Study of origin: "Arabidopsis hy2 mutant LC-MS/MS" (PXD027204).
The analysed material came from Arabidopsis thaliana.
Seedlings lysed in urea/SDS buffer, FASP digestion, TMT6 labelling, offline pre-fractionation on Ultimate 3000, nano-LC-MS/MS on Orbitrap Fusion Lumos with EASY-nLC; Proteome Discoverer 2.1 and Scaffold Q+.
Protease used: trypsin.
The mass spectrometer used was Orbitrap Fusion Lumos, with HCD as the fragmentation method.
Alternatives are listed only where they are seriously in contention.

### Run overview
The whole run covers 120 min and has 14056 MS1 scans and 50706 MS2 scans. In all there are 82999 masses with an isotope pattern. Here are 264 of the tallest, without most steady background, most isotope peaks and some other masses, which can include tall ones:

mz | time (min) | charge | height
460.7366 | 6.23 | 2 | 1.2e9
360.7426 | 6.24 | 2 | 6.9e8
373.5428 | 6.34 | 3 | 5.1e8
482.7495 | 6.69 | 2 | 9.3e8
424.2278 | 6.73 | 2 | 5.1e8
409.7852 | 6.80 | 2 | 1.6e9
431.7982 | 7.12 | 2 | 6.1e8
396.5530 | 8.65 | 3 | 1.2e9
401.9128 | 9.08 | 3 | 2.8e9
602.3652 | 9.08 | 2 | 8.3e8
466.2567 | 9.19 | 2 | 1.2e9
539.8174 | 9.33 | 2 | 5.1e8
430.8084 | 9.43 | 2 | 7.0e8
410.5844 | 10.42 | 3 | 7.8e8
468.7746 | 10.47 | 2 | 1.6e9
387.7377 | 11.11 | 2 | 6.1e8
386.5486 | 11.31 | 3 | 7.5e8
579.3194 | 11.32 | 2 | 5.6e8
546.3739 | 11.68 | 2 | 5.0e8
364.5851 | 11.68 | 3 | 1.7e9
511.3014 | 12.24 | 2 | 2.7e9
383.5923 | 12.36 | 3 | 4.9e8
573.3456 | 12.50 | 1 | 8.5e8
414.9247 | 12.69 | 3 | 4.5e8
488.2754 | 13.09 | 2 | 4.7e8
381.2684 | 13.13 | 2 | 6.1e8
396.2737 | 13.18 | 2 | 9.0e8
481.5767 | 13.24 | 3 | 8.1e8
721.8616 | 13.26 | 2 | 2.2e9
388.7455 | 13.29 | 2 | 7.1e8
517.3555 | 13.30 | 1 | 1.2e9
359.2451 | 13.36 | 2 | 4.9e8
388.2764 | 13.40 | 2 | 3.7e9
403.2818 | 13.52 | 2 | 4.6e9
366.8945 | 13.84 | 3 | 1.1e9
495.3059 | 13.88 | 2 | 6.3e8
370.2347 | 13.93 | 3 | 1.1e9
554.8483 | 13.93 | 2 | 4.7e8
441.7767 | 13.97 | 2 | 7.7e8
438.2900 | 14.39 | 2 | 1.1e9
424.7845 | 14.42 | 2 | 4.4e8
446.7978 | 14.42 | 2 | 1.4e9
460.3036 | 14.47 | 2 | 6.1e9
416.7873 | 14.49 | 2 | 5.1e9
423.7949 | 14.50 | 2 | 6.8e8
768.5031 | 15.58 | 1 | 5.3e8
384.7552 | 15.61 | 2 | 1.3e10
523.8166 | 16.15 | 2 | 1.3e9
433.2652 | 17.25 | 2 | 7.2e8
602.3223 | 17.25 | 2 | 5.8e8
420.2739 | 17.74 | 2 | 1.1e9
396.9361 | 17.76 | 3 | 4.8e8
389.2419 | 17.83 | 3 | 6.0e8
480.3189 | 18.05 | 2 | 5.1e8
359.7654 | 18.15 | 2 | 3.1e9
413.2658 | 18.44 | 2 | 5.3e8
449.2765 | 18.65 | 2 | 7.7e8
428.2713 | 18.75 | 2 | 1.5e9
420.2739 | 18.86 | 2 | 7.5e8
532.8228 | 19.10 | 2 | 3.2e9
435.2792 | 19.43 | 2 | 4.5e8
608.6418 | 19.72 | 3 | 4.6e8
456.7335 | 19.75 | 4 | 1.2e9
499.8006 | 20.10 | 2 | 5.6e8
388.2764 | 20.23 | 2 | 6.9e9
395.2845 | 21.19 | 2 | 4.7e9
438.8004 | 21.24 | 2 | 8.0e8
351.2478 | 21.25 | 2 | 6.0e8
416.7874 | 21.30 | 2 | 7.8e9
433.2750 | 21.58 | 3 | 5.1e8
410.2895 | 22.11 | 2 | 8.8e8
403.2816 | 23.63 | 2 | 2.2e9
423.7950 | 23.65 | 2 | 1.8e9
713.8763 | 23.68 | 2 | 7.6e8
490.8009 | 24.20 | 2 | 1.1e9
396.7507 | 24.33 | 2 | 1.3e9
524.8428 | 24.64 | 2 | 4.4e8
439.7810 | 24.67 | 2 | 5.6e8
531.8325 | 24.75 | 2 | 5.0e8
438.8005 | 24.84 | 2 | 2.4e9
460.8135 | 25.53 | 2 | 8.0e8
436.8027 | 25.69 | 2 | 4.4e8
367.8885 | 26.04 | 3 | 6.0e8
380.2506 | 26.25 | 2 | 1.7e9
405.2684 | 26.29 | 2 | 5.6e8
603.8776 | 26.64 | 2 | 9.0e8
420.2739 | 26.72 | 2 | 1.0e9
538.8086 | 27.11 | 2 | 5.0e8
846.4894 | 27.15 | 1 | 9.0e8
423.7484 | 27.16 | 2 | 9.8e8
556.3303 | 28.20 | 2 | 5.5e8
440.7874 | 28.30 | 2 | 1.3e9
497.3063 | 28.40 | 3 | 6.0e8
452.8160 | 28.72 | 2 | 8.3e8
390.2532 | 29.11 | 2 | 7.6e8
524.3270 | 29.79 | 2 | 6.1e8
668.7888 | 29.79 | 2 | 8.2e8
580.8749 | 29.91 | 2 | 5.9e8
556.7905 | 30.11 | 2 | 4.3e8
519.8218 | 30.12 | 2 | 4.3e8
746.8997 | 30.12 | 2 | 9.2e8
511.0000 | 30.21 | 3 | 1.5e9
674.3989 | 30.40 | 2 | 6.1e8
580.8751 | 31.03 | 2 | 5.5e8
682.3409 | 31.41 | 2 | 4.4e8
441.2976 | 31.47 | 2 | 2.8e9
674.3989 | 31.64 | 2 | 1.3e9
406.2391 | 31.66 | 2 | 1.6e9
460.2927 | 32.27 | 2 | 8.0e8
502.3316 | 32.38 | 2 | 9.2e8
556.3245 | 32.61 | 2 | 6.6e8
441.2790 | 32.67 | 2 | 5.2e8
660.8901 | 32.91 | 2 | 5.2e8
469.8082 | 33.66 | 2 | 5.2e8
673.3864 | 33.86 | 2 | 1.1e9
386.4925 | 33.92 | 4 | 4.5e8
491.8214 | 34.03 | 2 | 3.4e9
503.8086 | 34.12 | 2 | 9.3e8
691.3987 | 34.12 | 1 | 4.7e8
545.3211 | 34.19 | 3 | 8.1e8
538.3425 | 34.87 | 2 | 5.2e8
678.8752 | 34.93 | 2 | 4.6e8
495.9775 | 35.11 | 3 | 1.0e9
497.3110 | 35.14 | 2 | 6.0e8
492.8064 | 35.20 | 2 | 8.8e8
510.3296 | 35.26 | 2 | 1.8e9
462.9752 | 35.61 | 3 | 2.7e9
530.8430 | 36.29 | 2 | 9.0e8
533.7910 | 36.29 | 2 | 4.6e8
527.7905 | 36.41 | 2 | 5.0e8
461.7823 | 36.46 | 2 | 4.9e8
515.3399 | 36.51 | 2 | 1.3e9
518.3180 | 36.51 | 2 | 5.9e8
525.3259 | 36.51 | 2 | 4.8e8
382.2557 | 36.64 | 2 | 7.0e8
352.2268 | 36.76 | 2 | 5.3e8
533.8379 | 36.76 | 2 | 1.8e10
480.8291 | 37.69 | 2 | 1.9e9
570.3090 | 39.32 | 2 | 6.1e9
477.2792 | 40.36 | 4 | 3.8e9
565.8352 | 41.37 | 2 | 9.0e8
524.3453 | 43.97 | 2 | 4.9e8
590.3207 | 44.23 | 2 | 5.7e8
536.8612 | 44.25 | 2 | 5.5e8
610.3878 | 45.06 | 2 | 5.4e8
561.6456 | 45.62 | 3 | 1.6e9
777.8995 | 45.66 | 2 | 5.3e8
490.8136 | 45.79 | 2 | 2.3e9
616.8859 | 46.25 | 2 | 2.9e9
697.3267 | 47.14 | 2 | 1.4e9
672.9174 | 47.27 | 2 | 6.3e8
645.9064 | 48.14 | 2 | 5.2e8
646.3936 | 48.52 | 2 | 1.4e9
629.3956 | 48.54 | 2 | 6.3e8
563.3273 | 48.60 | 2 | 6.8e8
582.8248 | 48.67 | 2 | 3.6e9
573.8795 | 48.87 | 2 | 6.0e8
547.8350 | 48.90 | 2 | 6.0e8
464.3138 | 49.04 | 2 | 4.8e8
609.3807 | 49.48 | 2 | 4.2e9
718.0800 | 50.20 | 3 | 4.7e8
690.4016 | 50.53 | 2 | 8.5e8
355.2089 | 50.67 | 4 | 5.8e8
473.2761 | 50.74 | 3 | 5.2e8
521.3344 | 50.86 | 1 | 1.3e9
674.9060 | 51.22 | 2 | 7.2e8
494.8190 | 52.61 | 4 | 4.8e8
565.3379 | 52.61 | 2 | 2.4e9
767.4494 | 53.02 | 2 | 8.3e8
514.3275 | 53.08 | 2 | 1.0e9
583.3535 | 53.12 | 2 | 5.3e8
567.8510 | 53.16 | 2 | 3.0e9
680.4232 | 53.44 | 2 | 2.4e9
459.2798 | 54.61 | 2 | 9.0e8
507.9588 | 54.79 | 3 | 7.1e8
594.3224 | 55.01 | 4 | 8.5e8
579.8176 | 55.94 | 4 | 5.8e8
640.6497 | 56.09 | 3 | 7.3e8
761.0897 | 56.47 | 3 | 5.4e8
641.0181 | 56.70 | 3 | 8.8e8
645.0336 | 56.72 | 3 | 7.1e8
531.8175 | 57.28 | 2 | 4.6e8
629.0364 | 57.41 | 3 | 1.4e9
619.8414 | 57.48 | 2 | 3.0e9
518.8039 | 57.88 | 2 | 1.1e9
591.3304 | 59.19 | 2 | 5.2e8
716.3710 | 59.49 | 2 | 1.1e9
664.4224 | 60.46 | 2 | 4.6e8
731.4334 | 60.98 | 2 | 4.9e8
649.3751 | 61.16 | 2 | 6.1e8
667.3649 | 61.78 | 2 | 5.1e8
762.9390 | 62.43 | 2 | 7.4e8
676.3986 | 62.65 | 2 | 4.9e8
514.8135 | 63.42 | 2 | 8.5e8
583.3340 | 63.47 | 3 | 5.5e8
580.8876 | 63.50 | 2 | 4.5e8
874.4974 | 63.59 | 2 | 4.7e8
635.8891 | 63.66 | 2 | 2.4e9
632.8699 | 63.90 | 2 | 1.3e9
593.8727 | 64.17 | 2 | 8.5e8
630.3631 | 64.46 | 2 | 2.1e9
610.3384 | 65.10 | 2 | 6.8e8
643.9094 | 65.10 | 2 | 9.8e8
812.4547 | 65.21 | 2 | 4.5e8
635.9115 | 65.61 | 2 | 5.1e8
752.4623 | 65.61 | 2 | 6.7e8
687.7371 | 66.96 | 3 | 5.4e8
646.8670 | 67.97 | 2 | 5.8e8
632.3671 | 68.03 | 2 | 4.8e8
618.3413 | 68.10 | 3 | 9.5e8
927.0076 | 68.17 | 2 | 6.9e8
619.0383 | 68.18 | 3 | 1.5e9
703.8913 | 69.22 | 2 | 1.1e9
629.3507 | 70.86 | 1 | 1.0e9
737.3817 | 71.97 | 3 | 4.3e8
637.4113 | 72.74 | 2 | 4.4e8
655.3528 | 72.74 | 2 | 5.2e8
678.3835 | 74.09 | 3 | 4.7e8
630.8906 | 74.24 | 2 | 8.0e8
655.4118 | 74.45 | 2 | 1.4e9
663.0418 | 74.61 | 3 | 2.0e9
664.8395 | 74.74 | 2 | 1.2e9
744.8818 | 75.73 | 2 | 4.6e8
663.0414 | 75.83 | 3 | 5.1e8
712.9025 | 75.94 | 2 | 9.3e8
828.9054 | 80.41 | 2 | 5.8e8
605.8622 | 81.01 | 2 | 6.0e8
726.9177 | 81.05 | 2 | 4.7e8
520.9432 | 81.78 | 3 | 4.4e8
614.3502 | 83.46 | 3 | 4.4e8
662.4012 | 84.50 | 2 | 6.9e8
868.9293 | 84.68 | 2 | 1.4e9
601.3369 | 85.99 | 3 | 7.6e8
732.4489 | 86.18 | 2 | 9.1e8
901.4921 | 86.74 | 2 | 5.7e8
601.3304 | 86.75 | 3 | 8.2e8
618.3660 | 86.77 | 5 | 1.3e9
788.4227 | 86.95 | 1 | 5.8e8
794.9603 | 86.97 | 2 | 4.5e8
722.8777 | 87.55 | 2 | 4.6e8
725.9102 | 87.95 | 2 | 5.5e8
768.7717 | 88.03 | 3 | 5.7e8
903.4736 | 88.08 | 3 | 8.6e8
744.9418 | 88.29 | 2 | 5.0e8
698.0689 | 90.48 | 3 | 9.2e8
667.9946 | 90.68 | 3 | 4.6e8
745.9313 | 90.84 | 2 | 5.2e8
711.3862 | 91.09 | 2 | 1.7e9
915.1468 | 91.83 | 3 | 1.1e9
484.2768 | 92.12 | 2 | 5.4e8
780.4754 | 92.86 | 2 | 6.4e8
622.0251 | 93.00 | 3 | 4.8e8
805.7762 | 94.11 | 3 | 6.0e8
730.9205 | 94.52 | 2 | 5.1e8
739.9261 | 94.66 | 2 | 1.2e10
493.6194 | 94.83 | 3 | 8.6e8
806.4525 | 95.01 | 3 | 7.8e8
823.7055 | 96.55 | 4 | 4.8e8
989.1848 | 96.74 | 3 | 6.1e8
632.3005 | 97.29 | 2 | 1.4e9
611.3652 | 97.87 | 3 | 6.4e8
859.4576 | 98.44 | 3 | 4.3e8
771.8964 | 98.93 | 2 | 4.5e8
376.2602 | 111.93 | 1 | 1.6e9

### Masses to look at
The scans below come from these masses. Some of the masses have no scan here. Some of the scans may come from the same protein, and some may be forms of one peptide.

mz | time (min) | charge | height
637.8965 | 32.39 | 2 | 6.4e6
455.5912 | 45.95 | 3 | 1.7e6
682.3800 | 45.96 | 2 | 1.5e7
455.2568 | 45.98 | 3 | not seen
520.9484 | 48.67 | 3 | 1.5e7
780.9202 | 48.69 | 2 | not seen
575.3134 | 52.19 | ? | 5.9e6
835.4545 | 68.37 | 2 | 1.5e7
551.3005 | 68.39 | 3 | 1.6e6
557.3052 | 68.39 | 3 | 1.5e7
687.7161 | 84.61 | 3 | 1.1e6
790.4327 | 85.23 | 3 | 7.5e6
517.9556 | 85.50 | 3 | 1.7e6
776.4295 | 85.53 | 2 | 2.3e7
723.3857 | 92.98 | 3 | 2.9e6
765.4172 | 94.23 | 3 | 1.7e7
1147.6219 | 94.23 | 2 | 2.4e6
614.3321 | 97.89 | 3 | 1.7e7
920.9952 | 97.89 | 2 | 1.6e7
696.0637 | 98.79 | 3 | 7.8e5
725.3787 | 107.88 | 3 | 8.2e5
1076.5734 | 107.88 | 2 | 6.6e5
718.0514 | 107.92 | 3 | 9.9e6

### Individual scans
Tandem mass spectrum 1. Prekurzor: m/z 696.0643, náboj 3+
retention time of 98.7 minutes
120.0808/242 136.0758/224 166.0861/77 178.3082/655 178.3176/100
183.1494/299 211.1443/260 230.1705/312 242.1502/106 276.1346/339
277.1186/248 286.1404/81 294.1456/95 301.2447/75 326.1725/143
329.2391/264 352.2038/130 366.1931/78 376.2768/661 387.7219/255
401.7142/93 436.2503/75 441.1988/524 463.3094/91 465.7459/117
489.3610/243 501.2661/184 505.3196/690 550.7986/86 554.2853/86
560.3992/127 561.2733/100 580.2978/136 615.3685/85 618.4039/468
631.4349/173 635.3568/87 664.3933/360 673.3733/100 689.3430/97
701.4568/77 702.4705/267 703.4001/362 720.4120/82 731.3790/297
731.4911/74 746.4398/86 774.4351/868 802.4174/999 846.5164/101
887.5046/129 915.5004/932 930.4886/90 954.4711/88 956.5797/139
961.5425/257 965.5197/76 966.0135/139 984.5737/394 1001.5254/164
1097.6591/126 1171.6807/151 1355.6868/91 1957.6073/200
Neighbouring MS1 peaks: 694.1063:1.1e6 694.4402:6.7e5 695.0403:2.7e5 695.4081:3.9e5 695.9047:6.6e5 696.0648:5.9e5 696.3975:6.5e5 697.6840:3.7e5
Candidate peptides:
1) (+229.16)-DESIGALPIDDLIEK(+229.16) (confidence 0.99)
Protein: ATPase 11, plasma membrane-type (AHA11, Q9LV11)
Identified fragments:
230.17 cleaved tag
242.15 int(IGA)
326.17 int(PID)
376.28 y1
441.20 int(PIDD)
505.32 y2
554.29 int(PIDDL)
561.27 b3
618.40 y3
731.38 b5
731.49 y4
802.42 b6
846.52 y5
887.50 a7
915.50 b7
961.54 y6
1171.68 y8
1355.69 b11

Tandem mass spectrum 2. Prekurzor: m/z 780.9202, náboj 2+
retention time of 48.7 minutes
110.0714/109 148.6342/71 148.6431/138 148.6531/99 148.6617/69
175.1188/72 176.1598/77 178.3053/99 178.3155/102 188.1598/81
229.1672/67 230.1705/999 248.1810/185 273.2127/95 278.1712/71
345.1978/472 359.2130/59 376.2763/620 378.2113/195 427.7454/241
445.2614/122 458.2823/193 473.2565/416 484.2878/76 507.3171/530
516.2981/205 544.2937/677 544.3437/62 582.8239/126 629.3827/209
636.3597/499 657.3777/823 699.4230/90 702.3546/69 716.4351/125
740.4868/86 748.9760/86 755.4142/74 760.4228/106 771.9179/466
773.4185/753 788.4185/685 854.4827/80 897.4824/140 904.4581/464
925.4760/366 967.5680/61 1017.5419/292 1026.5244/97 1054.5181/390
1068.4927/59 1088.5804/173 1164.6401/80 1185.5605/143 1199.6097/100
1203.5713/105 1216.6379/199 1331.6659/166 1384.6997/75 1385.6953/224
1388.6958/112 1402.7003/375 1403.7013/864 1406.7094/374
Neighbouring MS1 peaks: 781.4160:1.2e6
Candidate peptides:
1) (+229.16)-DQALMHEMK(+229.16) (confidence 0.99)
Protein: Glutathione gamma-glutamylcysteinyltransferase 1 (PCS1, Q9S7Z3)
Identified fragments:
110.07 imm(H)
230.17 cleaved tag
345.20 b1
376.28 y1
378.21 y4-H2O++
445.26 a2
473.26 b2
507.32 y2
516.30 a3
544.29 b3
629.38 a4
636.36 y3
657.38 b4
755.41 y4-H2O
760.42 a5
771.92 p-H2O++
773.42 y4
788.42 b5
897.48 a6
904.46 y5
925.48 b6
1017.54 y6
1026.52 a7
1054.52 b7
1088.58 y7
1185.56 b8
1199.61 y8-NH3
1216.64 y8

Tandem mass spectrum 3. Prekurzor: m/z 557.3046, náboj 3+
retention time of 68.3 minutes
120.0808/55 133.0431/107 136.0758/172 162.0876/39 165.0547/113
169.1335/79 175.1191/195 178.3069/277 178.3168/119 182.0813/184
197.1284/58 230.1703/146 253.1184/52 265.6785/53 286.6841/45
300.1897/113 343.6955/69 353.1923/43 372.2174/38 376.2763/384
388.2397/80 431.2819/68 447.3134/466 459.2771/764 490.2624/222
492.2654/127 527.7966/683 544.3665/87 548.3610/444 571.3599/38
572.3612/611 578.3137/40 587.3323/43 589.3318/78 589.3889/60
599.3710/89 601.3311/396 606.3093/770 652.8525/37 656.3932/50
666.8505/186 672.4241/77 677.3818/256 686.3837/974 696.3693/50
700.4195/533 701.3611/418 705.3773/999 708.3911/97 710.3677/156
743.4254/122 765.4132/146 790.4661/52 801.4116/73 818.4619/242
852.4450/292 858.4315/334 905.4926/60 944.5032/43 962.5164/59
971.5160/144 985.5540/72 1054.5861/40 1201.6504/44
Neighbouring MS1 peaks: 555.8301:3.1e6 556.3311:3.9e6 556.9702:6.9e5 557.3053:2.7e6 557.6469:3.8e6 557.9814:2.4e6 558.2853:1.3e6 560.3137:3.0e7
Candidate peptides:
1) (+229.16)-FDNVLSGC(+57.02)TAK(+229.16) (confidence 0.99)
Protein: D-amino-acid transaminase, chloroplastic (DAAT, Q8L493)
Identified fragments:
120.08 imm(F)
133.04 imm(C(cam))
230.17 cleaved tag
265.68 y3-H2O++
300.19 int(VLS)
376.28 y1
447.31 y2
492.27 b2
548.36 y3
578.31 a3
606.31 b3
677.38 a4
705.38 b4
708.39 y4
765.41 y5
790.47 a5
818.46 b5
852.45 y6
905.49 b6
944.50 b7-H2O
962.52 b7

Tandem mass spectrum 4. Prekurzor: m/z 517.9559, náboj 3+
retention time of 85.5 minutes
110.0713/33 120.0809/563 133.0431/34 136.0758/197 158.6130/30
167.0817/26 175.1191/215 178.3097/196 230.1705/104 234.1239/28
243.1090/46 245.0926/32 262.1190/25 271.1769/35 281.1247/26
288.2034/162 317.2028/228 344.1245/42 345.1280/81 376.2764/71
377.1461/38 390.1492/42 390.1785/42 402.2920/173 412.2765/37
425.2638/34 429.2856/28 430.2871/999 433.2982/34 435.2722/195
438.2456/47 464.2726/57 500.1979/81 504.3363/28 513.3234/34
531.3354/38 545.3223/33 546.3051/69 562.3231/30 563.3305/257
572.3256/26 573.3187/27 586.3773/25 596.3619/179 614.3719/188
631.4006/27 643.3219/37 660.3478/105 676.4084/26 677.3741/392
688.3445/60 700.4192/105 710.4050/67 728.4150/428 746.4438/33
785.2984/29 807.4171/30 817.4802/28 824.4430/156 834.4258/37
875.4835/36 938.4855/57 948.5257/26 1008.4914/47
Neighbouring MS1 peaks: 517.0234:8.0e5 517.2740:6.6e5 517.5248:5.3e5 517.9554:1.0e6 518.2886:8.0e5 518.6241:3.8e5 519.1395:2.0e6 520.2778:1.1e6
Candidate peptides:
1) (+229.16)-SLPSNFNQFIR (confidence 0.99)
Protein: Glutathione gamma-glutamylcysteinyltransferase 1 (PCS1, Q9S7Z3)
Identified fragments:
120.08 imm(F)
175.12 y1
230.17 cleaved tag
234.12 int(NF-CO)
243.11 int(NQ)
262.12 int(NF)
271.18 y2-NH3
288.20 y2
317.20 b1
390.18 int(FNQ)
402.29 a2
412.28 b2-H2O
430.29 b2
435.27 y3
545.32 y4-H2O
546.31 y4-NH3
563.33 y4
586.38 a4
596.36 b4-H2O
614.37 b4
660.35 y5-NH3
677.37 y5
700.42 a5
710.41 b5-H2O
728.42 b5
807.42 y6-NH3
824.44 y6
875.48 b6
938.49 y7
1008.49 y8-NH3

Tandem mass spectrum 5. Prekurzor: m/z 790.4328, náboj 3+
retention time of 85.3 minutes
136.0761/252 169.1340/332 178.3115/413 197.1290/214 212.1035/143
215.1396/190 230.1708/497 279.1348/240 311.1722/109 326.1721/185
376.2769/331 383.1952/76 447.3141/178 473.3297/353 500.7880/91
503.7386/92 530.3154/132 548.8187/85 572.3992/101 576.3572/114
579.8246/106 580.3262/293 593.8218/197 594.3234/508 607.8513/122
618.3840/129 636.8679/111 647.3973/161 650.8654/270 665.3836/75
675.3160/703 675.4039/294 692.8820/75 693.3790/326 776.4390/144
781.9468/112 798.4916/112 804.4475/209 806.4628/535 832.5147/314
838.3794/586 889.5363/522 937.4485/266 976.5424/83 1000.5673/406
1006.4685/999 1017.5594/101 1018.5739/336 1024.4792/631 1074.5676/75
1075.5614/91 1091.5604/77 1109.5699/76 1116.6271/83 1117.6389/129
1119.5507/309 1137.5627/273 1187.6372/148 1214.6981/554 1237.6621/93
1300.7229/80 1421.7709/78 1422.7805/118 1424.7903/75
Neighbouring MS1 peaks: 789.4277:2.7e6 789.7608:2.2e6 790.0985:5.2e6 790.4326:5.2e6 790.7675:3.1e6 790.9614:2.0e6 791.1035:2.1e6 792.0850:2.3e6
Candidate peptides:
1) (+229.16)-SVNYLPNVLSQM(+15.99)EAEAK(+229.16) via the M+2 peak (confidence 0.99)
Protein: D-amino-acid transaminase, chloroplastic (DAAT, Q8L493)
Identified fragments:
136.08 imm(Y)
230.17 cleaved tag
376.28 y1
447.31 y2
530.32 b3
576.36 y3
647.40 y4
665.38 a4
693.38 b4
776.44 y5
806.46 b5
1017.56 b7
1074.57 y8-CH4SO
1075.56 y8-CH4SO 13C
1116.63 b8
1117.64 b8 13C

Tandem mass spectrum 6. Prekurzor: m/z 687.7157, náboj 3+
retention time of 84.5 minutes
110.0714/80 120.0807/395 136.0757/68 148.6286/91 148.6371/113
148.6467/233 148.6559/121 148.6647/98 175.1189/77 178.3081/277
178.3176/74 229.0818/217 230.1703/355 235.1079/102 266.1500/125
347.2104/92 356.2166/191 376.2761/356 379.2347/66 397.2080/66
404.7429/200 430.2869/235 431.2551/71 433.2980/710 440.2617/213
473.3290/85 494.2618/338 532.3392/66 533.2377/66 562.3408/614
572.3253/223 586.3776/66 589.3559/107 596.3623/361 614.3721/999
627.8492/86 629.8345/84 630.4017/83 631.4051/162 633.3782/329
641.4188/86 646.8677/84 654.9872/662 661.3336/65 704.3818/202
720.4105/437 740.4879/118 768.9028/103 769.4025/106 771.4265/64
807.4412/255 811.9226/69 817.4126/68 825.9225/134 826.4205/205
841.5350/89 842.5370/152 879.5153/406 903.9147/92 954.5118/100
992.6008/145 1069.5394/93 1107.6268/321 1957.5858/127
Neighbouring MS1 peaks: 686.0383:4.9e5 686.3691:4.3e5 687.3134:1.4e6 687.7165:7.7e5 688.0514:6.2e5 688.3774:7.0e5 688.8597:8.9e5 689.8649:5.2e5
Candidate peptides:
1) (+229.16)-SLPSPPAIDFSSAEGK(+229.16) (confidence 0.99)
Protein: Glutathione gamma-glutamylcysteinyltransferase 1 (PCS1, Q9S7Z3)
Identified fragments:
120.08 imm(F)
230.17 cleaved tag
235.11 int(FS)
266.15 int(PPA)
376.28 y1
379.23 int(PPAI)
397.21 int(PAID)
430.29 b2
433.30 y2
494.26 int(PPAID)
562.34 y3
586.38 a4
596.36 b4-H2O
614.37 b4
633.38 y4
720.41 y5
807.44 y6
879.52 b7
954.51 y7
992.60 b8
1069.54 y8
1107.63 b9

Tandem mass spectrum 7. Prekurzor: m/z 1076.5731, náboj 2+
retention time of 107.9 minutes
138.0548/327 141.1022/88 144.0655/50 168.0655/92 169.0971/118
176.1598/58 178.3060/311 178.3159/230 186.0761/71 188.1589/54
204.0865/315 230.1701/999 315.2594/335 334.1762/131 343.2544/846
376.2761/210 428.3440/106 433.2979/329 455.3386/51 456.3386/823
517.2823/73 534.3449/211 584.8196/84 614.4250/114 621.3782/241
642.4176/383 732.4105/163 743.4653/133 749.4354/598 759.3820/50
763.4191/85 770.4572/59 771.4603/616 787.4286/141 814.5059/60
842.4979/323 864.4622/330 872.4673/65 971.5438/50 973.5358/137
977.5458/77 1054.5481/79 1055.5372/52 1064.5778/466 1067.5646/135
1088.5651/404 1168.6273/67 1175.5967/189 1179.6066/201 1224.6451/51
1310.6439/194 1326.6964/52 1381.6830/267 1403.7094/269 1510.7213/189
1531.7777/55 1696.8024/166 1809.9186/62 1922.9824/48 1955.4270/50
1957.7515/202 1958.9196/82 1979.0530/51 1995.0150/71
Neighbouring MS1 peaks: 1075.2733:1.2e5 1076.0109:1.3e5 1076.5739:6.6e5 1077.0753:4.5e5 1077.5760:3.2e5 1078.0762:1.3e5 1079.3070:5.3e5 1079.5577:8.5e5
Candidate peptides:
1) (+229.16)-LLWEAMDSIDQSTGK(+229.16) (confidence 0.99)
Protein: Glutathione gamma-glutamylcysteinyltransferase 1 (PCS1, Q9S7Z3)
Identified fragments:
230.17 cleaved tag
315.26 a1
343.25 b1
376.28 y1
428.34 a2
433.30 y2
456.34 b2
534.34 y3
614.43 a3
621.38 y4
642.42 b3
732.41 y5-NH3
743.47 a4
749.44 y5
771.46 b4
814.51 a5
842.50 b5
864.46 y6
973.54 b6
977.55 y7
1064.58 y8
1067.56 p-H2O++
1088.57 b7
1175.60 b8
1179.61 y9
1310.64 y10
1381.68 y11
1403.71 b10
1510.72 y12
1531.78 b11
1696.80 y13

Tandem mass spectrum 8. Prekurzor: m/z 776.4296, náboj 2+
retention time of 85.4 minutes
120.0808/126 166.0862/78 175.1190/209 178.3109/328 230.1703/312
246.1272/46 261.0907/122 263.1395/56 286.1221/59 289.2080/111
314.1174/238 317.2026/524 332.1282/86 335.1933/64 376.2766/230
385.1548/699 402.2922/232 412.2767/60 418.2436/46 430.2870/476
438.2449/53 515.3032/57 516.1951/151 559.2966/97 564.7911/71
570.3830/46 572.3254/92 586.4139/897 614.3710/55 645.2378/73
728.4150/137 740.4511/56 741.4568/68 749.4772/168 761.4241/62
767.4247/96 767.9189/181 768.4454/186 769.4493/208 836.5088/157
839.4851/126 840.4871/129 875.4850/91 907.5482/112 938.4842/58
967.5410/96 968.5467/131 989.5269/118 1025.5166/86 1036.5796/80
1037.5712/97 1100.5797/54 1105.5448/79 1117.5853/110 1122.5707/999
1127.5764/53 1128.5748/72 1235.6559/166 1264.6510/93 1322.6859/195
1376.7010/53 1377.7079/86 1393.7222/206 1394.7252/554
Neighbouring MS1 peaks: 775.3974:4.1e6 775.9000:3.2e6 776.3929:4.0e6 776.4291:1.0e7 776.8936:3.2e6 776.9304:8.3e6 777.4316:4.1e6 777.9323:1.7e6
The same neutral mass as scan 4, in a different charge state and at about the same time. Recurring here: scan 4's b1, b2, b4, b5, b6, y1 and y7.
Candidate peptides:
1) (+229.16)-SLPSNFNQFIR (confidence 0.99)
Protein: Glutathione gamma-glutamylcysteinyltransferase 1 (PCS1, Q9S7Z3)
Identified fragments:
120.08 imm(F)
175.12 y1
230.17 cleaved tag
289.21 a1
317.20 b1
402.29 a2
412.28 b2-H2O
418.24 y3-NH3
430.29 b2
614.37 b4
728.42 b5
767.42 p-H2O++
767.92 p-NH3++
875.49 b6
938.48 y7
989.53 b7
1025.52 y8
1105.54 y9-NH3
1117.59 b8
1122.57 y9
1235.66 y10
1264.65 b9

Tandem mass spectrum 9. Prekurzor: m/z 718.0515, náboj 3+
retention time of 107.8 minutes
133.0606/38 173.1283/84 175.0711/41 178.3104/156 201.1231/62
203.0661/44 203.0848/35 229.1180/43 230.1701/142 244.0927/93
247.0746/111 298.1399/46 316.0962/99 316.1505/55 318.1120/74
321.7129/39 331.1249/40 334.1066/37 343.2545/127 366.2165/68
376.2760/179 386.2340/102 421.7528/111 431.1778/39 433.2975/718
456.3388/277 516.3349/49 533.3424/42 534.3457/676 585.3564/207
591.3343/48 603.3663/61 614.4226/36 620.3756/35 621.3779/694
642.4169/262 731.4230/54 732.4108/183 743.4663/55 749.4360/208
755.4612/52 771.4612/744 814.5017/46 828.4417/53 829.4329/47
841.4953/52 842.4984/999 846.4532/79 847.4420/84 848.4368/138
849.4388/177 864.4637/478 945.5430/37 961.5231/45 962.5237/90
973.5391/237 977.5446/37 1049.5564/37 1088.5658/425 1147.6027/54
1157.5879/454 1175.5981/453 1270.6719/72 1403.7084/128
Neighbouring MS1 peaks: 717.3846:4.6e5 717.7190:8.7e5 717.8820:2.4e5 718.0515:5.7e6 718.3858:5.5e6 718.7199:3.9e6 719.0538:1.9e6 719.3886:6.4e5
The same neutral mass as scan 7, at another charge and at about the same time. Recurring here: scan 7's b10, y1, y2, y3, y4, y5, y6 and y7.
Candidate peptides:
1) (+229.16)-LLWEAMDSIDQSTGK(+229.16) (confidence 0.99)
Protein: Glutathione gamma-glutamylcysteinyltransferase 1 (PCS1, Q9S7Z3)
Identified fragments:
173.13 int(SI-CO)
175.07 int(DS-CO)
201.12 int(SI)
203.07 int(DS)
203.08 int(AM)
229.12 int(ID)
230.17 cleaved tag
244.09 int(DQ)
247.07 int(MD)
298.14 int(DSI-H2O)
316.10 int(MDS-H2O)
316.15 int(DSI)
318.11 int(AMD)
331.12 int(DQS)
334.11 int(MDS)
343.25 b1
366.22 y5-H2O++
376.28 y1
431.18 int(DSID)
433.30 y2
456.34 b2
516.33 y3-H2O
534.35 y3
603.37 y4-H2O
614.42 a3
621.38 y4
642.42 b3
731.42 y5-H2O
732.41 y5-NH3
743.47 a4
749.44 y5
771.46 b4
814.50 a5
842.50 b5
846.45 y6-H2O
847.44 y6-NH3
864.46 y6
945.54 a6
973.54 b6
977.54 y7
1088.57 b7
1147.60 a8
1157.59 b8-H2O
1175.60 b8
1270.67 b9-H2O
1403.71 b10

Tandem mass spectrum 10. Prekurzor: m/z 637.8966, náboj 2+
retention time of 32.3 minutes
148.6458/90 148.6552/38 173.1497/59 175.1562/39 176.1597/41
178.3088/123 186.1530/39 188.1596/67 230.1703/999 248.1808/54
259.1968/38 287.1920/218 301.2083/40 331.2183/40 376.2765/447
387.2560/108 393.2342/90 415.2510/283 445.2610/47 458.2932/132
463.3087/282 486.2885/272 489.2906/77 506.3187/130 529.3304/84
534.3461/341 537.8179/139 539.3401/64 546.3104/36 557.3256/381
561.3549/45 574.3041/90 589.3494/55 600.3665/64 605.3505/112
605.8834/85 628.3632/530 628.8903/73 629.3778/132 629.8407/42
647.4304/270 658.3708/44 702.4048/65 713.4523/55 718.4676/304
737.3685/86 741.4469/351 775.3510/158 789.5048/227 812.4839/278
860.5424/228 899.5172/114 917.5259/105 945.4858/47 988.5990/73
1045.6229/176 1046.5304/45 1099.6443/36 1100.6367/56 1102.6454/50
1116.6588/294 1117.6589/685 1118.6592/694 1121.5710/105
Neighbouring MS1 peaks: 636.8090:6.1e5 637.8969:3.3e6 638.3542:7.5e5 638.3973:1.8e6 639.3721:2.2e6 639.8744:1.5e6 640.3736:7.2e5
Candidate peptides:
1) (+229.16)-GQAAALASK(+229.16) (confidence 0.99)
Protein: Large ribosomal subunit protein uL2x (RPL8C, Q42064)
Identified fragments:
230.17 cleaved tag
259.20 a1
287.19 b1
376.28 y1
387.26 a2
415.25 b2
458.29 a3
463.31 y2
486.29 b3
529.33 a4
534.35 y3
557.33 b4
600.37 a5
628.36 b5
628.89 p-H2O++
629.38 p-NH3++
647.43 y4
713.45 a6
718.47 y5
741.45 b6
789.50 y6
812.48 b7
860.54 y7
899.52 b8
988.60 y8

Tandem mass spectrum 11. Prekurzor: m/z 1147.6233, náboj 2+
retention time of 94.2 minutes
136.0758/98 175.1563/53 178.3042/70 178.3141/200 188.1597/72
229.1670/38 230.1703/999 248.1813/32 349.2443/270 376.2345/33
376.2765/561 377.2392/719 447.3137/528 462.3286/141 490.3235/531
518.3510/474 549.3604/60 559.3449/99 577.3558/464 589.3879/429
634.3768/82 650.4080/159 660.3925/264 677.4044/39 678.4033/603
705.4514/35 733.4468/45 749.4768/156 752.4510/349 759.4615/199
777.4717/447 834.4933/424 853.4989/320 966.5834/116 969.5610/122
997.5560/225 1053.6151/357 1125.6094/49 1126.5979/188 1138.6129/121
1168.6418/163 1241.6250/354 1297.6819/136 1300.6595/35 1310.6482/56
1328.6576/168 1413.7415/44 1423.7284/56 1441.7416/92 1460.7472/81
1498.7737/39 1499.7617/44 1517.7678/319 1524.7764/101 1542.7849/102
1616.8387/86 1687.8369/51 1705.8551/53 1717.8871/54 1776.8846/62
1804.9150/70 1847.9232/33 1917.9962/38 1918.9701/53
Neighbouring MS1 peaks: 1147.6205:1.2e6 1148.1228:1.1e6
Candidate peptides:
1) (+229.16)-FLSTVGYEDSLTYAAAK(+229.16) (confidence 0.99)
Protein: Glutathione gamma-glutamylcysteinyltransferase 1 (PCS1, Q9S7Z3)
Identified fragments:
136.08 imm(Y)
230.17 cleaved tag
349.24 a1
376.28 y1
377.24 b1
447.31 y2
462.33 a2
490.32 b2
518.35 y3
549.36 a3
559.34 b3-H2O
577.36 b3
589.39 y4
650.41 a4
660.39 b4-H2O
678.40 b4
749.48 a5
752.45 y5
759.46 b5-H2O
777.47 b5
834.49 b6
853.50 y6
966.58 y7
969.56 a7
997.56 b7
1053.62 y8
1126.60 b8
1138.61 p-H2O++
1168.64 y9
1241.63 b9
1297.68 y10
1300.66 a10
1310.65 b10-H2O
1328.66 b10
1413.74 a11
1423.73 b11-H2O
1441.74 b11
1460.75 y11
1499.76 y12-H2O
1517.77 y12
1524.78 b12-H2O
1542.78 b12
1616.84 y13
1687.84 b13-H2O
1705.86 b13
1717.89 y14
1776.88 b14
1804.92 y15
1847.92 b15
1918.00 y16
1918.97 b16

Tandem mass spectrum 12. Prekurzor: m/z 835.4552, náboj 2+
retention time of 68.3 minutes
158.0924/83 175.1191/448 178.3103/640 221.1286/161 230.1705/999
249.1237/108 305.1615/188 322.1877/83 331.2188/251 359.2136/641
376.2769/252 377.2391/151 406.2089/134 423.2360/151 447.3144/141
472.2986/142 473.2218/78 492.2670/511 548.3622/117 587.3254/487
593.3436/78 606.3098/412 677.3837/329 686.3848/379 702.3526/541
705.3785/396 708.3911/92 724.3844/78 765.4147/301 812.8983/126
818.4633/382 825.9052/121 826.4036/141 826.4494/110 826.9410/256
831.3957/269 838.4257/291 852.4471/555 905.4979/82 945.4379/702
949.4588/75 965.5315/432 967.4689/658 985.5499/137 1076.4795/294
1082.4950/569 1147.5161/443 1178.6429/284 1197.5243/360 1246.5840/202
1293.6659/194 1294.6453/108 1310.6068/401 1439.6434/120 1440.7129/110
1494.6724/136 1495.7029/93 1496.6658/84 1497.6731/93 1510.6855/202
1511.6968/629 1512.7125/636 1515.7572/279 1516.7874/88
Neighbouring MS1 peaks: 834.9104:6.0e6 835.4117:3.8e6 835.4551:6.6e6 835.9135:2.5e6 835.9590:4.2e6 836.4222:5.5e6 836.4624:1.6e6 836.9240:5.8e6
Same neutral mass as scan 3, in a different charge state and at about the same time. Shared peaks include that scan's b5, b6, y1, y2, y3, y4, y5 and y6.
Candidate peptides:
1) (+229.16)-FDNVLSGC(+57.02)TAK(+229.16) (confidence 0.99)
Protein: D-amino-acid transaminase, chloroplastic (DAAT, Q8L493)
Identified fragments:
230.17 cleaved tag
376.28 y1
377.24 b1
447.31 y2
492.27 b2
548.36 y3
606.31 b3
677.38 a4
705.38 b4
708.39 y4
765.41 y5
818.46 b5
826.45 p-H2O++
826.94 p-NH3++
852.45 y6
905.50 b6
965.53 y7
1178.64 y9
1293.67 y10
1294.65 b10
Likely co-fragmented peptide: (+229.16)-EIDDENMAVTFR/2 at m/z 834.91, with y1 175.12, y2 322.19, y3 423.24, b2 472.30, b3 587.33, y5 593.34, b4 702.35, y6 724.38, b5 831.40, y7 838.43, b6 945.44, y8 967.47, b7 1076.48, y9 1082.50, b8 1147.52, y10 1197.52, b9 1246.58, y11 1310.61

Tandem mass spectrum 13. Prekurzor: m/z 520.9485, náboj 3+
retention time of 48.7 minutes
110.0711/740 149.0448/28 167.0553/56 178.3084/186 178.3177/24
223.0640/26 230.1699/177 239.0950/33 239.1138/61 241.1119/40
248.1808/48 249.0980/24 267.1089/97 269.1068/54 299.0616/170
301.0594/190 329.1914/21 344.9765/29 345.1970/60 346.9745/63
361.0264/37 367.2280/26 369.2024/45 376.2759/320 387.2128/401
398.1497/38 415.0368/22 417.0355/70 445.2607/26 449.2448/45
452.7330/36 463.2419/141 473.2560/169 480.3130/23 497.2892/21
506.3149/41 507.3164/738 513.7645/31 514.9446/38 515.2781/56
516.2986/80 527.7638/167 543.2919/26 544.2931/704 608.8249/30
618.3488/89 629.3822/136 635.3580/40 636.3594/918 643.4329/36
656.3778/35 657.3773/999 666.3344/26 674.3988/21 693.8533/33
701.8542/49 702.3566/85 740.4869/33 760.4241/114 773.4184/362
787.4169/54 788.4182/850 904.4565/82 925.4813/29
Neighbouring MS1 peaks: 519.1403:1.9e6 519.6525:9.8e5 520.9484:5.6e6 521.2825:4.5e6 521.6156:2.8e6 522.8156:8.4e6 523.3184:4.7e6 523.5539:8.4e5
The same neutral mass as scan 2, in a different charge state and at about the same time. Recurring here: scan 2's b4, b5, b6, y1, y2, y3, y4 and y5.
Candidate peptides:
1) (+229.16)-DQALMHEMK(+229.16) (confidence 0.99)
Protein: Glutathione gamma-glutamylcysteinyltransferase 1 (PCS1, Q9S7Z3)
Identified fragments:
110.07 imm(H)
230.17 cleaved tag
239.11 int(HE-CO)
241.11 int(MH-CO)
249.10 int(HE-H2O)
267.11 int(HE)
269.11 int(MH)
345.20 b1
376.28 y1
387.21 y4++
398.15 int(MHE)
445.26 a2
452.73 y5++
463.24 b6++
473.26 b2
507.32 y2
514.94 p-H2O+++
515.28 p-H2O+++ 13C
516.30 a3
527.76 b7++
544.29 b3
608.82 y8++
618.35 y3-H2O
629.38 a4
636.36 y3
657.38 b4
760.42 a5
773.42 y4
788.42 b5
904.46 y5
925.48 b6

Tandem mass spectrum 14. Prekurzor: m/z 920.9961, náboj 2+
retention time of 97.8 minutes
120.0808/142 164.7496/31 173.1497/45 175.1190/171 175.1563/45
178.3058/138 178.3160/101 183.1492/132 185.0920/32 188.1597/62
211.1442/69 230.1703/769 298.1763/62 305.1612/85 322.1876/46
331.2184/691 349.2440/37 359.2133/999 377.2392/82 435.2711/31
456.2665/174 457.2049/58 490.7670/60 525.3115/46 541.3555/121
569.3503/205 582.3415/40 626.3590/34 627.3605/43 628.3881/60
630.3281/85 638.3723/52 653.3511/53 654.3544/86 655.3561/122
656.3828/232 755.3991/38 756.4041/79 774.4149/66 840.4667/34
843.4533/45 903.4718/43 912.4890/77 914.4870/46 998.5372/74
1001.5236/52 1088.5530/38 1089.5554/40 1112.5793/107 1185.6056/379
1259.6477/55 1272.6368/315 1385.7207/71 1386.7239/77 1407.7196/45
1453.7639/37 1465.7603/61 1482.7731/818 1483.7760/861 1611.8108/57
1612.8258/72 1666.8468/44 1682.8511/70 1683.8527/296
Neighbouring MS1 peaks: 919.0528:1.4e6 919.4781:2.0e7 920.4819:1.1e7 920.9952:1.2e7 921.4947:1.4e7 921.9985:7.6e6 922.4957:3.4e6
Candidate peptides:
1) (+229.16)-EPISPSSANFFLFR (confidence 0.99)
Protein: NADH-ubiquinone oxidoreductase chain 1 (ND1, P92558)
Identified fragments:
120.08 imm(F)
175.12 y1
183.15 int(PI-CO)
185.09 int(SP)
211.14 int(PI)
230.17 cleaved tag
298.18 int(PIS)
305.16 y2-NH3
322.19 y2
331.22 a1
359.21 b1
435.27 y3
456.27 b2
457.20 int(PSSAN)
541.36 a3
569.35 b3
582.34 y4
628.39 a4
638.37 b4-H2O
656.38 b4
840.47 b6
843.45 y6
912.49 p-NH3++
914.49 y7
998.54 b8
1001.52 y8
1088.55 y9
1089.56 y9 13C
1112.58 b9
1185.61 y10
1259.65 b10
1272.64 y11
1385.72 y12
1386.72 y12 13C
1465.76 y13-NH3
1482.77 y13
1483.78 y13 13C

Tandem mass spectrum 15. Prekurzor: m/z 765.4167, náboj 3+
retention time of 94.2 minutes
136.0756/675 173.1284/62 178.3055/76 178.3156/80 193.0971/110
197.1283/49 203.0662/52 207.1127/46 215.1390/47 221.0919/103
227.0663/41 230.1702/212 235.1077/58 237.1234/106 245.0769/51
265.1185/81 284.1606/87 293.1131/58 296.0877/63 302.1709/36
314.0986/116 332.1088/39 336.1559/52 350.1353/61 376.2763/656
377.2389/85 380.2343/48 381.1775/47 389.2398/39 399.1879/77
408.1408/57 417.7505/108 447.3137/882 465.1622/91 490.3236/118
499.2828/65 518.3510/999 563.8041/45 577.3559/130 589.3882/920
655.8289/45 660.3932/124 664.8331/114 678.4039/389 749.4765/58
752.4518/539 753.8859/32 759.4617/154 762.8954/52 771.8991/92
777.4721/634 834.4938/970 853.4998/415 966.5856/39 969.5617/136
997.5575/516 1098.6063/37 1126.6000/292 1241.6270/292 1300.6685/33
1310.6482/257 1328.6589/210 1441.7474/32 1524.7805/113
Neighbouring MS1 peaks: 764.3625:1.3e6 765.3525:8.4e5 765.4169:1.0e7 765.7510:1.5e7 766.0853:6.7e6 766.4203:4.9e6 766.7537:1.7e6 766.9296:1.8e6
The same neutral mass as scan 11, at another charge and at about the same time. The peaks in common include scan 11's b11, y1, y2, y3, y4, y5, y6 and y7.
Candidate peptides:
1) (+229.16)-FLSTVGYEDSLTYAAAK(+229.16) (confidence 0.99)
Protein: Glutathione gamma-glutamylcysteinyltransferase 1 (PCS1, Q9S7Z3)
Identified fragments:
136.08 imm(Y)
193.10 int(GY-CO)
197.13 int(LT-H2O)
203.07 int(DS)
207.11 int(YA-CO)
215.14 int(LT)
221.09 int(GY)
227.07 int(ED-H2O)
230.17 cleaved tag
235.11 int(YA)
237.12 int(TY-CO)
245.08 int(ED)
265.12 int(TY)
284.16 int(LST-H2O)
293.11 int(YE)
302.17 int(LST)
314.10 int(EDS-H2O)
332.11 int(EDS)
336.16 int(TYA)
350.14 int(GYE)
376.28 y1
377.24 b1
408.14 int(YED)
447.31 y2
465.16 int(GYED)
490.32 b2
518.35 y3
577.36 b3
589.39 y4
660.39 b4-H2O
678.40 b4
749.48 a5
752.45 y5
759.46 b5-H2O
777.47 b5
834.49 b6
853.50 y6
966.59 y7
969.56 a7
997.56 b7
1098.61 a8
1126.60 b8
1241.63 b9
1300.67 a10
1310.65 b10-H2O
1328.66 b10
1441.75 b11
1524.78 b12-H2O

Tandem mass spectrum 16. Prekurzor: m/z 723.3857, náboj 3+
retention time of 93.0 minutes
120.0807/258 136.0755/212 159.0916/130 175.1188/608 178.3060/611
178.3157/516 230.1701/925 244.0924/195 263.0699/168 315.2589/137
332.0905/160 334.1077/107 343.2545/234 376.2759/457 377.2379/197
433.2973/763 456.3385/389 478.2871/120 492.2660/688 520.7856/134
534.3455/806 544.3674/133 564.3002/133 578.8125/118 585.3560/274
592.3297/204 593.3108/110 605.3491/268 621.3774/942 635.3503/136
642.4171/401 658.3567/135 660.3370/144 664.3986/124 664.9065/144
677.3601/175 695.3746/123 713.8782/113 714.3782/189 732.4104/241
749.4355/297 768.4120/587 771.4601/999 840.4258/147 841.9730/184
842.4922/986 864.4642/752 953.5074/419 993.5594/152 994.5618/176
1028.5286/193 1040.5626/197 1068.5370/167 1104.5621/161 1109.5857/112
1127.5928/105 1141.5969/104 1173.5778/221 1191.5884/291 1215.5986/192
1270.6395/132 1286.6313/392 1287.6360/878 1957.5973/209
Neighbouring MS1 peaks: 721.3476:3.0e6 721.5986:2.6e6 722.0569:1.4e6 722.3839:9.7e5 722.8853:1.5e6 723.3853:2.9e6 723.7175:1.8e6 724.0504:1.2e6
Against scan 9, the neutral mass is about 16.00 Da heavier. Shared peaks include that scan's b4, b5, y1, y2, y3, y4, y5 and y6. Moved by the same mass: scan 9's b7 to 1104.56, b8 to 1191.59.
Candidate peptides:
1) (+229.16)-LLWEAM(+15.99)DSIDQSTGK(+229.16) (confidence 0.99)
Protein: Glutathione gamma-glutamylcysteinyltransferase 1 (PCS1, Q9S7Z3)
Identified fragments:
159.09 imm(W)
230.17 cleaved tag
244.09 int(DQ)
263.07 int(M(+15.99)D)
315.26 a1
334.11 int(AM(+15.99)D)
343.25 b1
376.28 y1
433.30 y2
456.34 b2
534.35 y3
621.38 y4
642.42 b3
732.41 y5-NH3
749.44 y5
771.46 b4
842.49 b5
864.46 y6
1040.56 b7-CH4SO
1104.56 b7
1127.59 b8-CH4SO
1173.58 b8-H2O
1191.59 b8
Likely co-fragmented peptide: (+229.16)-FDIYPYLER/2 at m/z 722.89, with y1 175.12, b2 492.27, b3 605.35, y5 677.36, b4 768.41, y6 840.43, y7 953.51, b6 1028.53, y8 1068.54

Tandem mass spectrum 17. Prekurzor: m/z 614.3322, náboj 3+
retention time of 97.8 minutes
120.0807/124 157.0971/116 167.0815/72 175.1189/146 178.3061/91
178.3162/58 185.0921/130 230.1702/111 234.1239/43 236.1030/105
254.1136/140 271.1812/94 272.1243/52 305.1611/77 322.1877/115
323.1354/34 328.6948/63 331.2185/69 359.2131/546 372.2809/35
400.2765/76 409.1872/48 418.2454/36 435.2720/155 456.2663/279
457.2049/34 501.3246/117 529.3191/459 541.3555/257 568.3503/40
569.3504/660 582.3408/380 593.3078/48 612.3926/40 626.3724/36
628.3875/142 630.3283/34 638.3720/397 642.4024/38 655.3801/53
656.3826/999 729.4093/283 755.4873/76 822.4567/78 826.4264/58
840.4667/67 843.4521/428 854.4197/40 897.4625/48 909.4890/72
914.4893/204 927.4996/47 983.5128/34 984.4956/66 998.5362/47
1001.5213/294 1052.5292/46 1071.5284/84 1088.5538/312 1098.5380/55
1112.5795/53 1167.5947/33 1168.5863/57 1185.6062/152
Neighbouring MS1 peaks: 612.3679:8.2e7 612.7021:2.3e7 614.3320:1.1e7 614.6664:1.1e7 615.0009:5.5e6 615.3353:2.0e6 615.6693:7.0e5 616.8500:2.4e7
Same neutral mass as scan 14, in a different charge state and at about the same time. The peaks in common include scan 14's y2, y3, y4, y6, y7, y8, y9 and y10.
Candidate peptides:
1) (+229.16)-EPISPSSANFFLFR (confidence 0.99)
Protein: NADH-ubiquinone oxidoreductase chain 1 (ND1, P92558)
Identified fragments:
120.08 imm(F)
157.10 int(SP-CO)
167.08 int(SP-H2O)
175.12 y1
185.09 int(SP)
230.17 cleaved tag
254.11 int(SPS-H2O)
272.12 int(SPS)
305.16 y2-NH3
322.19 y2
331.22 a1
359.21 b1
409.19 int(NFF)
418.25 y3-NH3
435.27 y3
456.27 b2
457.20 int(PSSAN)
541.36 a3
569.35 b3
582.34 y4
593.31 y10++
628.39 a4
638.37 b4-H2O
656.38 b4
729.41 y5
822.46 b6-H2O
826.43 y6-NH3
840.47 b6
843.45 y6
897.46 y7-NH3
909.49 b7-H2O
914.49 y7
927.50 b7
983.51 y8-H2O
984.50 y8-NH3
998.54 b8
1001.52 y8
1071.53 y9-NH3
1088.55 y9
1112.58 b9
1167.59 y10-H2O
1168.59 y10-NH3
1185.61 y10

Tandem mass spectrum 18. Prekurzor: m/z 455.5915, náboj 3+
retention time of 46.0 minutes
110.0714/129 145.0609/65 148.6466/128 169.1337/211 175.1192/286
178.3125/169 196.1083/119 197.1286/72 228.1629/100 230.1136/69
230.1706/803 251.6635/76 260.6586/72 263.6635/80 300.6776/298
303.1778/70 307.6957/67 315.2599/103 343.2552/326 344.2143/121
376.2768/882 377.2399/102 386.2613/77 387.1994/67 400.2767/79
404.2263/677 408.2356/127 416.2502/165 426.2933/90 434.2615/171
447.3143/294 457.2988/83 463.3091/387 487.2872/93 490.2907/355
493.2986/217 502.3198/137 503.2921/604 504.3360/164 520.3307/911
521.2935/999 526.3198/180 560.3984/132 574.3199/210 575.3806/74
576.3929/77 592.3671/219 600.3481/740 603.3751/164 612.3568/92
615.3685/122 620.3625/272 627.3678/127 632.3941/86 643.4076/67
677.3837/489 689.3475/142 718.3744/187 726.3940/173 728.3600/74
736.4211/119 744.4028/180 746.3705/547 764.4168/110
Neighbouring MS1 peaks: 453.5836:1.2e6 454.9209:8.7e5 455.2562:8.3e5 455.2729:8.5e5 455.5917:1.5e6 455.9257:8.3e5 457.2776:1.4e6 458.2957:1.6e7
Candidate peptides:
1) (+229.16)-FGSVGSPVTQR via the M+1 peak (confidence 0.99)
Protein: Chitinase family protein (At1g02360, A0A1P8AWZ7)
Identified fragments:
175.12 y1
230.17 cleaved tag
300.68 y5++
303.18 y2
377.24 b1
387.20 y3-NH3
404.23 y3
416.25 b2-H2O
434.26 b2
493.30 a3
503.29 y4
521.29 b3
592.37 a4
600.35 y5
620.36 b4
677.38 b5
726.39 y7-H2O
736.42 a6
744.40 y7
764.42 b6

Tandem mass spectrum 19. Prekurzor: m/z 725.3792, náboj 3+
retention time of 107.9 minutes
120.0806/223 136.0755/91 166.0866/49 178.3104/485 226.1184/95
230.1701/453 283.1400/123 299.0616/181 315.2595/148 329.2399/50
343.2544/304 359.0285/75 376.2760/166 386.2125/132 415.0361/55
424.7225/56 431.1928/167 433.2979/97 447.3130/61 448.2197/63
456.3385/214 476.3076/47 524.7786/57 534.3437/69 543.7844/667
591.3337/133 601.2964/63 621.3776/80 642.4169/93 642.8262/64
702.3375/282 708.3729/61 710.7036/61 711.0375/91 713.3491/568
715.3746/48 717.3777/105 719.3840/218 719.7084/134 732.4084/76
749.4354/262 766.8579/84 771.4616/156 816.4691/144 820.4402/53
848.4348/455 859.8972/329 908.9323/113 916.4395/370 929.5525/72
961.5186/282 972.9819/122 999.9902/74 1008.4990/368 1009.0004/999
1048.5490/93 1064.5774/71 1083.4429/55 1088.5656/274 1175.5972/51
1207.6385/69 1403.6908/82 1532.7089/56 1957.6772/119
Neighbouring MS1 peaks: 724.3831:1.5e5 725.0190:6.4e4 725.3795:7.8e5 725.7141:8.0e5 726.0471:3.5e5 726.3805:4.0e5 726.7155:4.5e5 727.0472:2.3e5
Candidate peptides: not identified

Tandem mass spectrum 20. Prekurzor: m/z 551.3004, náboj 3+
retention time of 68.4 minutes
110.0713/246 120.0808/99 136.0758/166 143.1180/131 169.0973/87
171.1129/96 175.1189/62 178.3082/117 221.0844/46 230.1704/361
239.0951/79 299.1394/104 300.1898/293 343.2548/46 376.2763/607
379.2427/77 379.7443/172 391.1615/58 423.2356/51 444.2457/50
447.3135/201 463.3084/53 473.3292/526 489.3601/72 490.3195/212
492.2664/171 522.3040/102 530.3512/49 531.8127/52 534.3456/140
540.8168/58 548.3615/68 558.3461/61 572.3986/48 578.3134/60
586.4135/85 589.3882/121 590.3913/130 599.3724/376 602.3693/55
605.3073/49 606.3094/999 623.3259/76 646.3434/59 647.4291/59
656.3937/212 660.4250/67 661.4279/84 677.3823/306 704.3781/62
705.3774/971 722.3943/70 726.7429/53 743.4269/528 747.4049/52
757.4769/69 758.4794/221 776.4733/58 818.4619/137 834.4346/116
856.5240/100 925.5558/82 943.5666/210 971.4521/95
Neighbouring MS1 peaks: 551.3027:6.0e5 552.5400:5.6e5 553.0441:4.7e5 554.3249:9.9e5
Compared with scan 3, this peptide measures about 18.01 Da lighter. The peaks in common include scan 3's b2, b3, b4, b5, y1, y2 and y3. Shifted by that mass: scan 3's y6 to 834.43.
Candidate peptides:
1) (+229.16)-FDNVLS(-18.01)GC(+57.02)TAK(+229.16) (confidence 0.65)
2) (+229.16)-FDNVLSGC(+57.02)T(-18.01)AK(+229.16) (confidence 0.25)
The site of the modification is ambiguous.
Protein: D-amino-acid transaminase, chloroplastic (DAAT, Q8L493)
Identified fragments (first sequence):
120.08 imm(F)
230.17 cleaved tag
376.28 y1
447.31 y2
492.27 b2
530.35 y3-H2O
548.36 y3
578.31 a3
606.31 b3
677.38 a4
705.38 b4
747.40 y5-H2O
818.46 b5
834.43 y6

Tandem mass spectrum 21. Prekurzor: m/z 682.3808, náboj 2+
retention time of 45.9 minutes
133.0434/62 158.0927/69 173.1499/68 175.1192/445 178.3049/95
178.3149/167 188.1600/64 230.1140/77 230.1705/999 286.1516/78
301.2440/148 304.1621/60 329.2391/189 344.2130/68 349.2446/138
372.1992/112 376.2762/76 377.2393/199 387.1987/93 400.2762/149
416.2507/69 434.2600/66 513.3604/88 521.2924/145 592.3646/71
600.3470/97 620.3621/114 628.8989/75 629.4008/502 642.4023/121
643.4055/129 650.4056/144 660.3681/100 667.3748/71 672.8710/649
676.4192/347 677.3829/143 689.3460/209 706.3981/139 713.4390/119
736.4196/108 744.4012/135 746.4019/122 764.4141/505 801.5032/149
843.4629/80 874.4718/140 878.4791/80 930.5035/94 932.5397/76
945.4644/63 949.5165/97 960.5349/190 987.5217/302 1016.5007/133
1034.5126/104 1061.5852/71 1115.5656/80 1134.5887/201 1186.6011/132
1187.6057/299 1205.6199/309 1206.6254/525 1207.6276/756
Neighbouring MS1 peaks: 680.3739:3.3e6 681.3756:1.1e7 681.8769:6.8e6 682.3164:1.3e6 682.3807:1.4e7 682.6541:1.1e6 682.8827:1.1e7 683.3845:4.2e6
Candidate peptides:
1) (+229.16)-FGSVGSPVTQR (confidence 0.99)
Protein: Chitinase family protein (At1g02360, A0A1P8AWZ7)
Identified fragments:
158.09 y1-NH3
175.12 y1
230.17 cleaved tag
286.15 y2-NH3
349.24 a1
377.24 b1
387.20 y3-NH3
416.25 b2-H2O
434.26 b2
521.29 b3
592.36 a4
600.35 y5
620.36 b4
677.38 b5
736.42 a6
744.40 y7
746.40 b6-H2O
764.41 b6
843.46 y8
930.50 y9
932.54 a8
960.53 b8
987.52 y10
1061.59 b9

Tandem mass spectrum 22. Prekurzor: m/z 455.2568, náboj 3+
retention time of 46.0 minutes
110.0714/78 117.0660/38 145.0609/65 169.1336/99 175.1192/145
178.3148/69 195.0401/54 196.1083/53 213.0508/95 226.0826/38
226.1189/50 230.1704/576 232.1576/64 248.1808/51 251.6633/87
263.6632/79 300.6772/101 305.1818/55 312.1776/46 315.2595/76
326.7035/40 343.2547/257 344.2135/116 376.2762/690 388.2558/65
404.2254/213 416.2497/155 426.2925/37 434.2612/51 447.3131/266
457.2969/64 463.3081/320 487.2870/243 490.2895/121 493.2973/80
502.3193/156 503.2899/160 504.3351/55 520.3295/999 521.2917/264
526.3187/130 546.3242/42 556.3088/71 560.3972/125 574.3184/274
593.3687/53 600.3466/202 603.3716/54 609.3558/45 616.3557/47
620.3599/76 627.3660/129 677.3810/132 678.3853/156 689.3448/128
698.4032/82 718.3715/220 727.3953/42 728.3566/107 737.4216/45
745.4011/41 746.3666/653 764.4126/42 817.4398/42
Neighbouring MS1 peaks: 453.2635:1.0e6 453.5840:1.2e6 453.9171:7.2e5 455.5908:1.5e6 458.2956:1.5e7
The same neutral mass as scan 21, at another charge and at about the same time. The peaks in common include scan 21's b2, b3, b4, b5, b6, y1 and y5.
Candidate peptides:
1) (+229.16)-FGSVGSPVTQR (confidence 0.99)
Protein: Chitinase family protein (At1g02360, A0A1P8AWZ7)
Identified fragments:
175.12 y1
230.17 cleaved tag
300.68 y5++
404.23 y3
416.25 b2-H2O
434.26 b2
493.30 a3
503.29 y4
521.29 b3
600.35 y5
620.36 b4
677.38 b5
764.41 b6

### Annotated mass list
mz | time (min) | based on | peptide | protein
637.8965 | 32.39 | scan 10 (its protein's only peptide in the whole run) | (+229.16)-GQAAALASK(+229.16) | RPL8C (rests on one peptide)
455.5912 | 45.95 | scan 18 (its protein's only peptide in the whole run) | (+229.16)-FGSVGSPVTQR via the M+1 peak | Chitinase family protein (A0A1P8AWZ7) (rests on one peptide)
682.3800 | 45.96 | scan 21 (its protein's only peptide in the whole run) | (+229.16)-FGSVGSPVTQR | Chitinase family protein (A0A1P8AWZ7) (rests on one peptide)
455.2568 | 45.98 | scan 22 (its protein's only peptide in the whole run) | (+229.16)-FGSVGSPVTQR | Chitinase family protein (A0A1P8AWZ7) (rests on one peptide)
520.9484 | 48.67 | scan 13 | (+229.16)-DQALMHEMK(+229.16) | PCS1
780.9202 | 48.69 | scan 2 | (+229.16)-DQALMHEMK(+229.16) | PCS1
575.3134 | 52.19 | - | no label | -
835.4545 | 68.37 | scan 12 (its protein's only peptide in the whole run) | (+229.16)-FDNVLSGC(+57.02)TAK(+229.16) | DAAT (rests on one peptide)
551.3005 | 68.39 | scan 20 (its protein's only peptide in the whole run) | (+229.16)-FDNVLS(-18.01)GC(+57.02)TAK(+229.16) (site uncertain) | DAAT (rests on one peptide)
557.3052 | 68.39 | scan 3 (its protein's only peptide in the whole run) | (+229.16)-FDNVLSGC(+57.02)TAK(+229.16) | DAAT (rests on one peptide)
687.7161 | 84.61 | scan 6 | (+229.16)-SLPSPPAIDFSSAEGK(+229.16) | PCS1
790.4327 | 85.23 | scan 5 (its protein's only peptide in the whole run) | (+229.16)-SVNYLPNVLSQM(+15.99)EAEAK(+229.16) via the M+2 peak | DAAT (rests on one peptide)
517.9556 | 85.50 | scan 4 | (+229.16)-SLPSNFNQFIR | PCS1
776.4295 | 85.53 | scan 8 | (+229.16)-SLPSNFNQFIR | PCS1
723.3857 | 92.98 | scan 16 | (+229.16)-LLWEAM(+15.99)DSIDQSTGK(+229.16) | PCS1
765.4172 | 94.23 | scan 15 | (+229.16)-FLSTVGYEDSLTYAAAK(+229.16) | PCS1
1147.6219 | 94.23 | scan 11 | (+229.16)-FLSTVGYEDSLTYAAAK(+229.16) | PCS1
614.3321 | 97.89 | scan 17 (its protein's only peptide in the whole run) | (+229.16)-EPISPSSANFFLFR | ND1 (rests on one peptide)
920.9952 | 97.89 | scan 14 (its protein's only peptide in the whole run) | (+229.16)-EPISPSSANFFLFR | ND1 (rests on one peptide)
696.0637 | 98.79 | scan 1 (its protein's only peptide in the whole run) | (+229.16)-DESIGALPIDDLIEK(+229.16) | AHA11 (rests on one peptide)
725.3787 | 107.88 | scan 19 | no label | -
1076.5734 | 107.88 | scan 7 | (+229.16)-LLWEAMDSIDQSTGK(+229.16) | PCS1
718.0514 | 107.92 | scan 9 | (+229.16)-LLWEAMDSIDQSTGK(+229.16) | PCS1

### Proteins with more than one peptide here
- Scans 2, 4, 6, 7, 8, 9, 11, 13, 15 and 16: 5 peptides of Glutathione gamma-glutamylcysteinyltransferase 1 (PCS1, Q9S7Z3). These scans cover residues 10-25, 195-209, 269-279, 324-340 and 434-442 of its 485 residues.
- Scans 3, 5, 12 and 20: 2 peptides of D-amino-acid transaminase, chloroplastic (DAAT, Q8L493). These scans cover residues 223-239 and 276-286 of its 373 residues.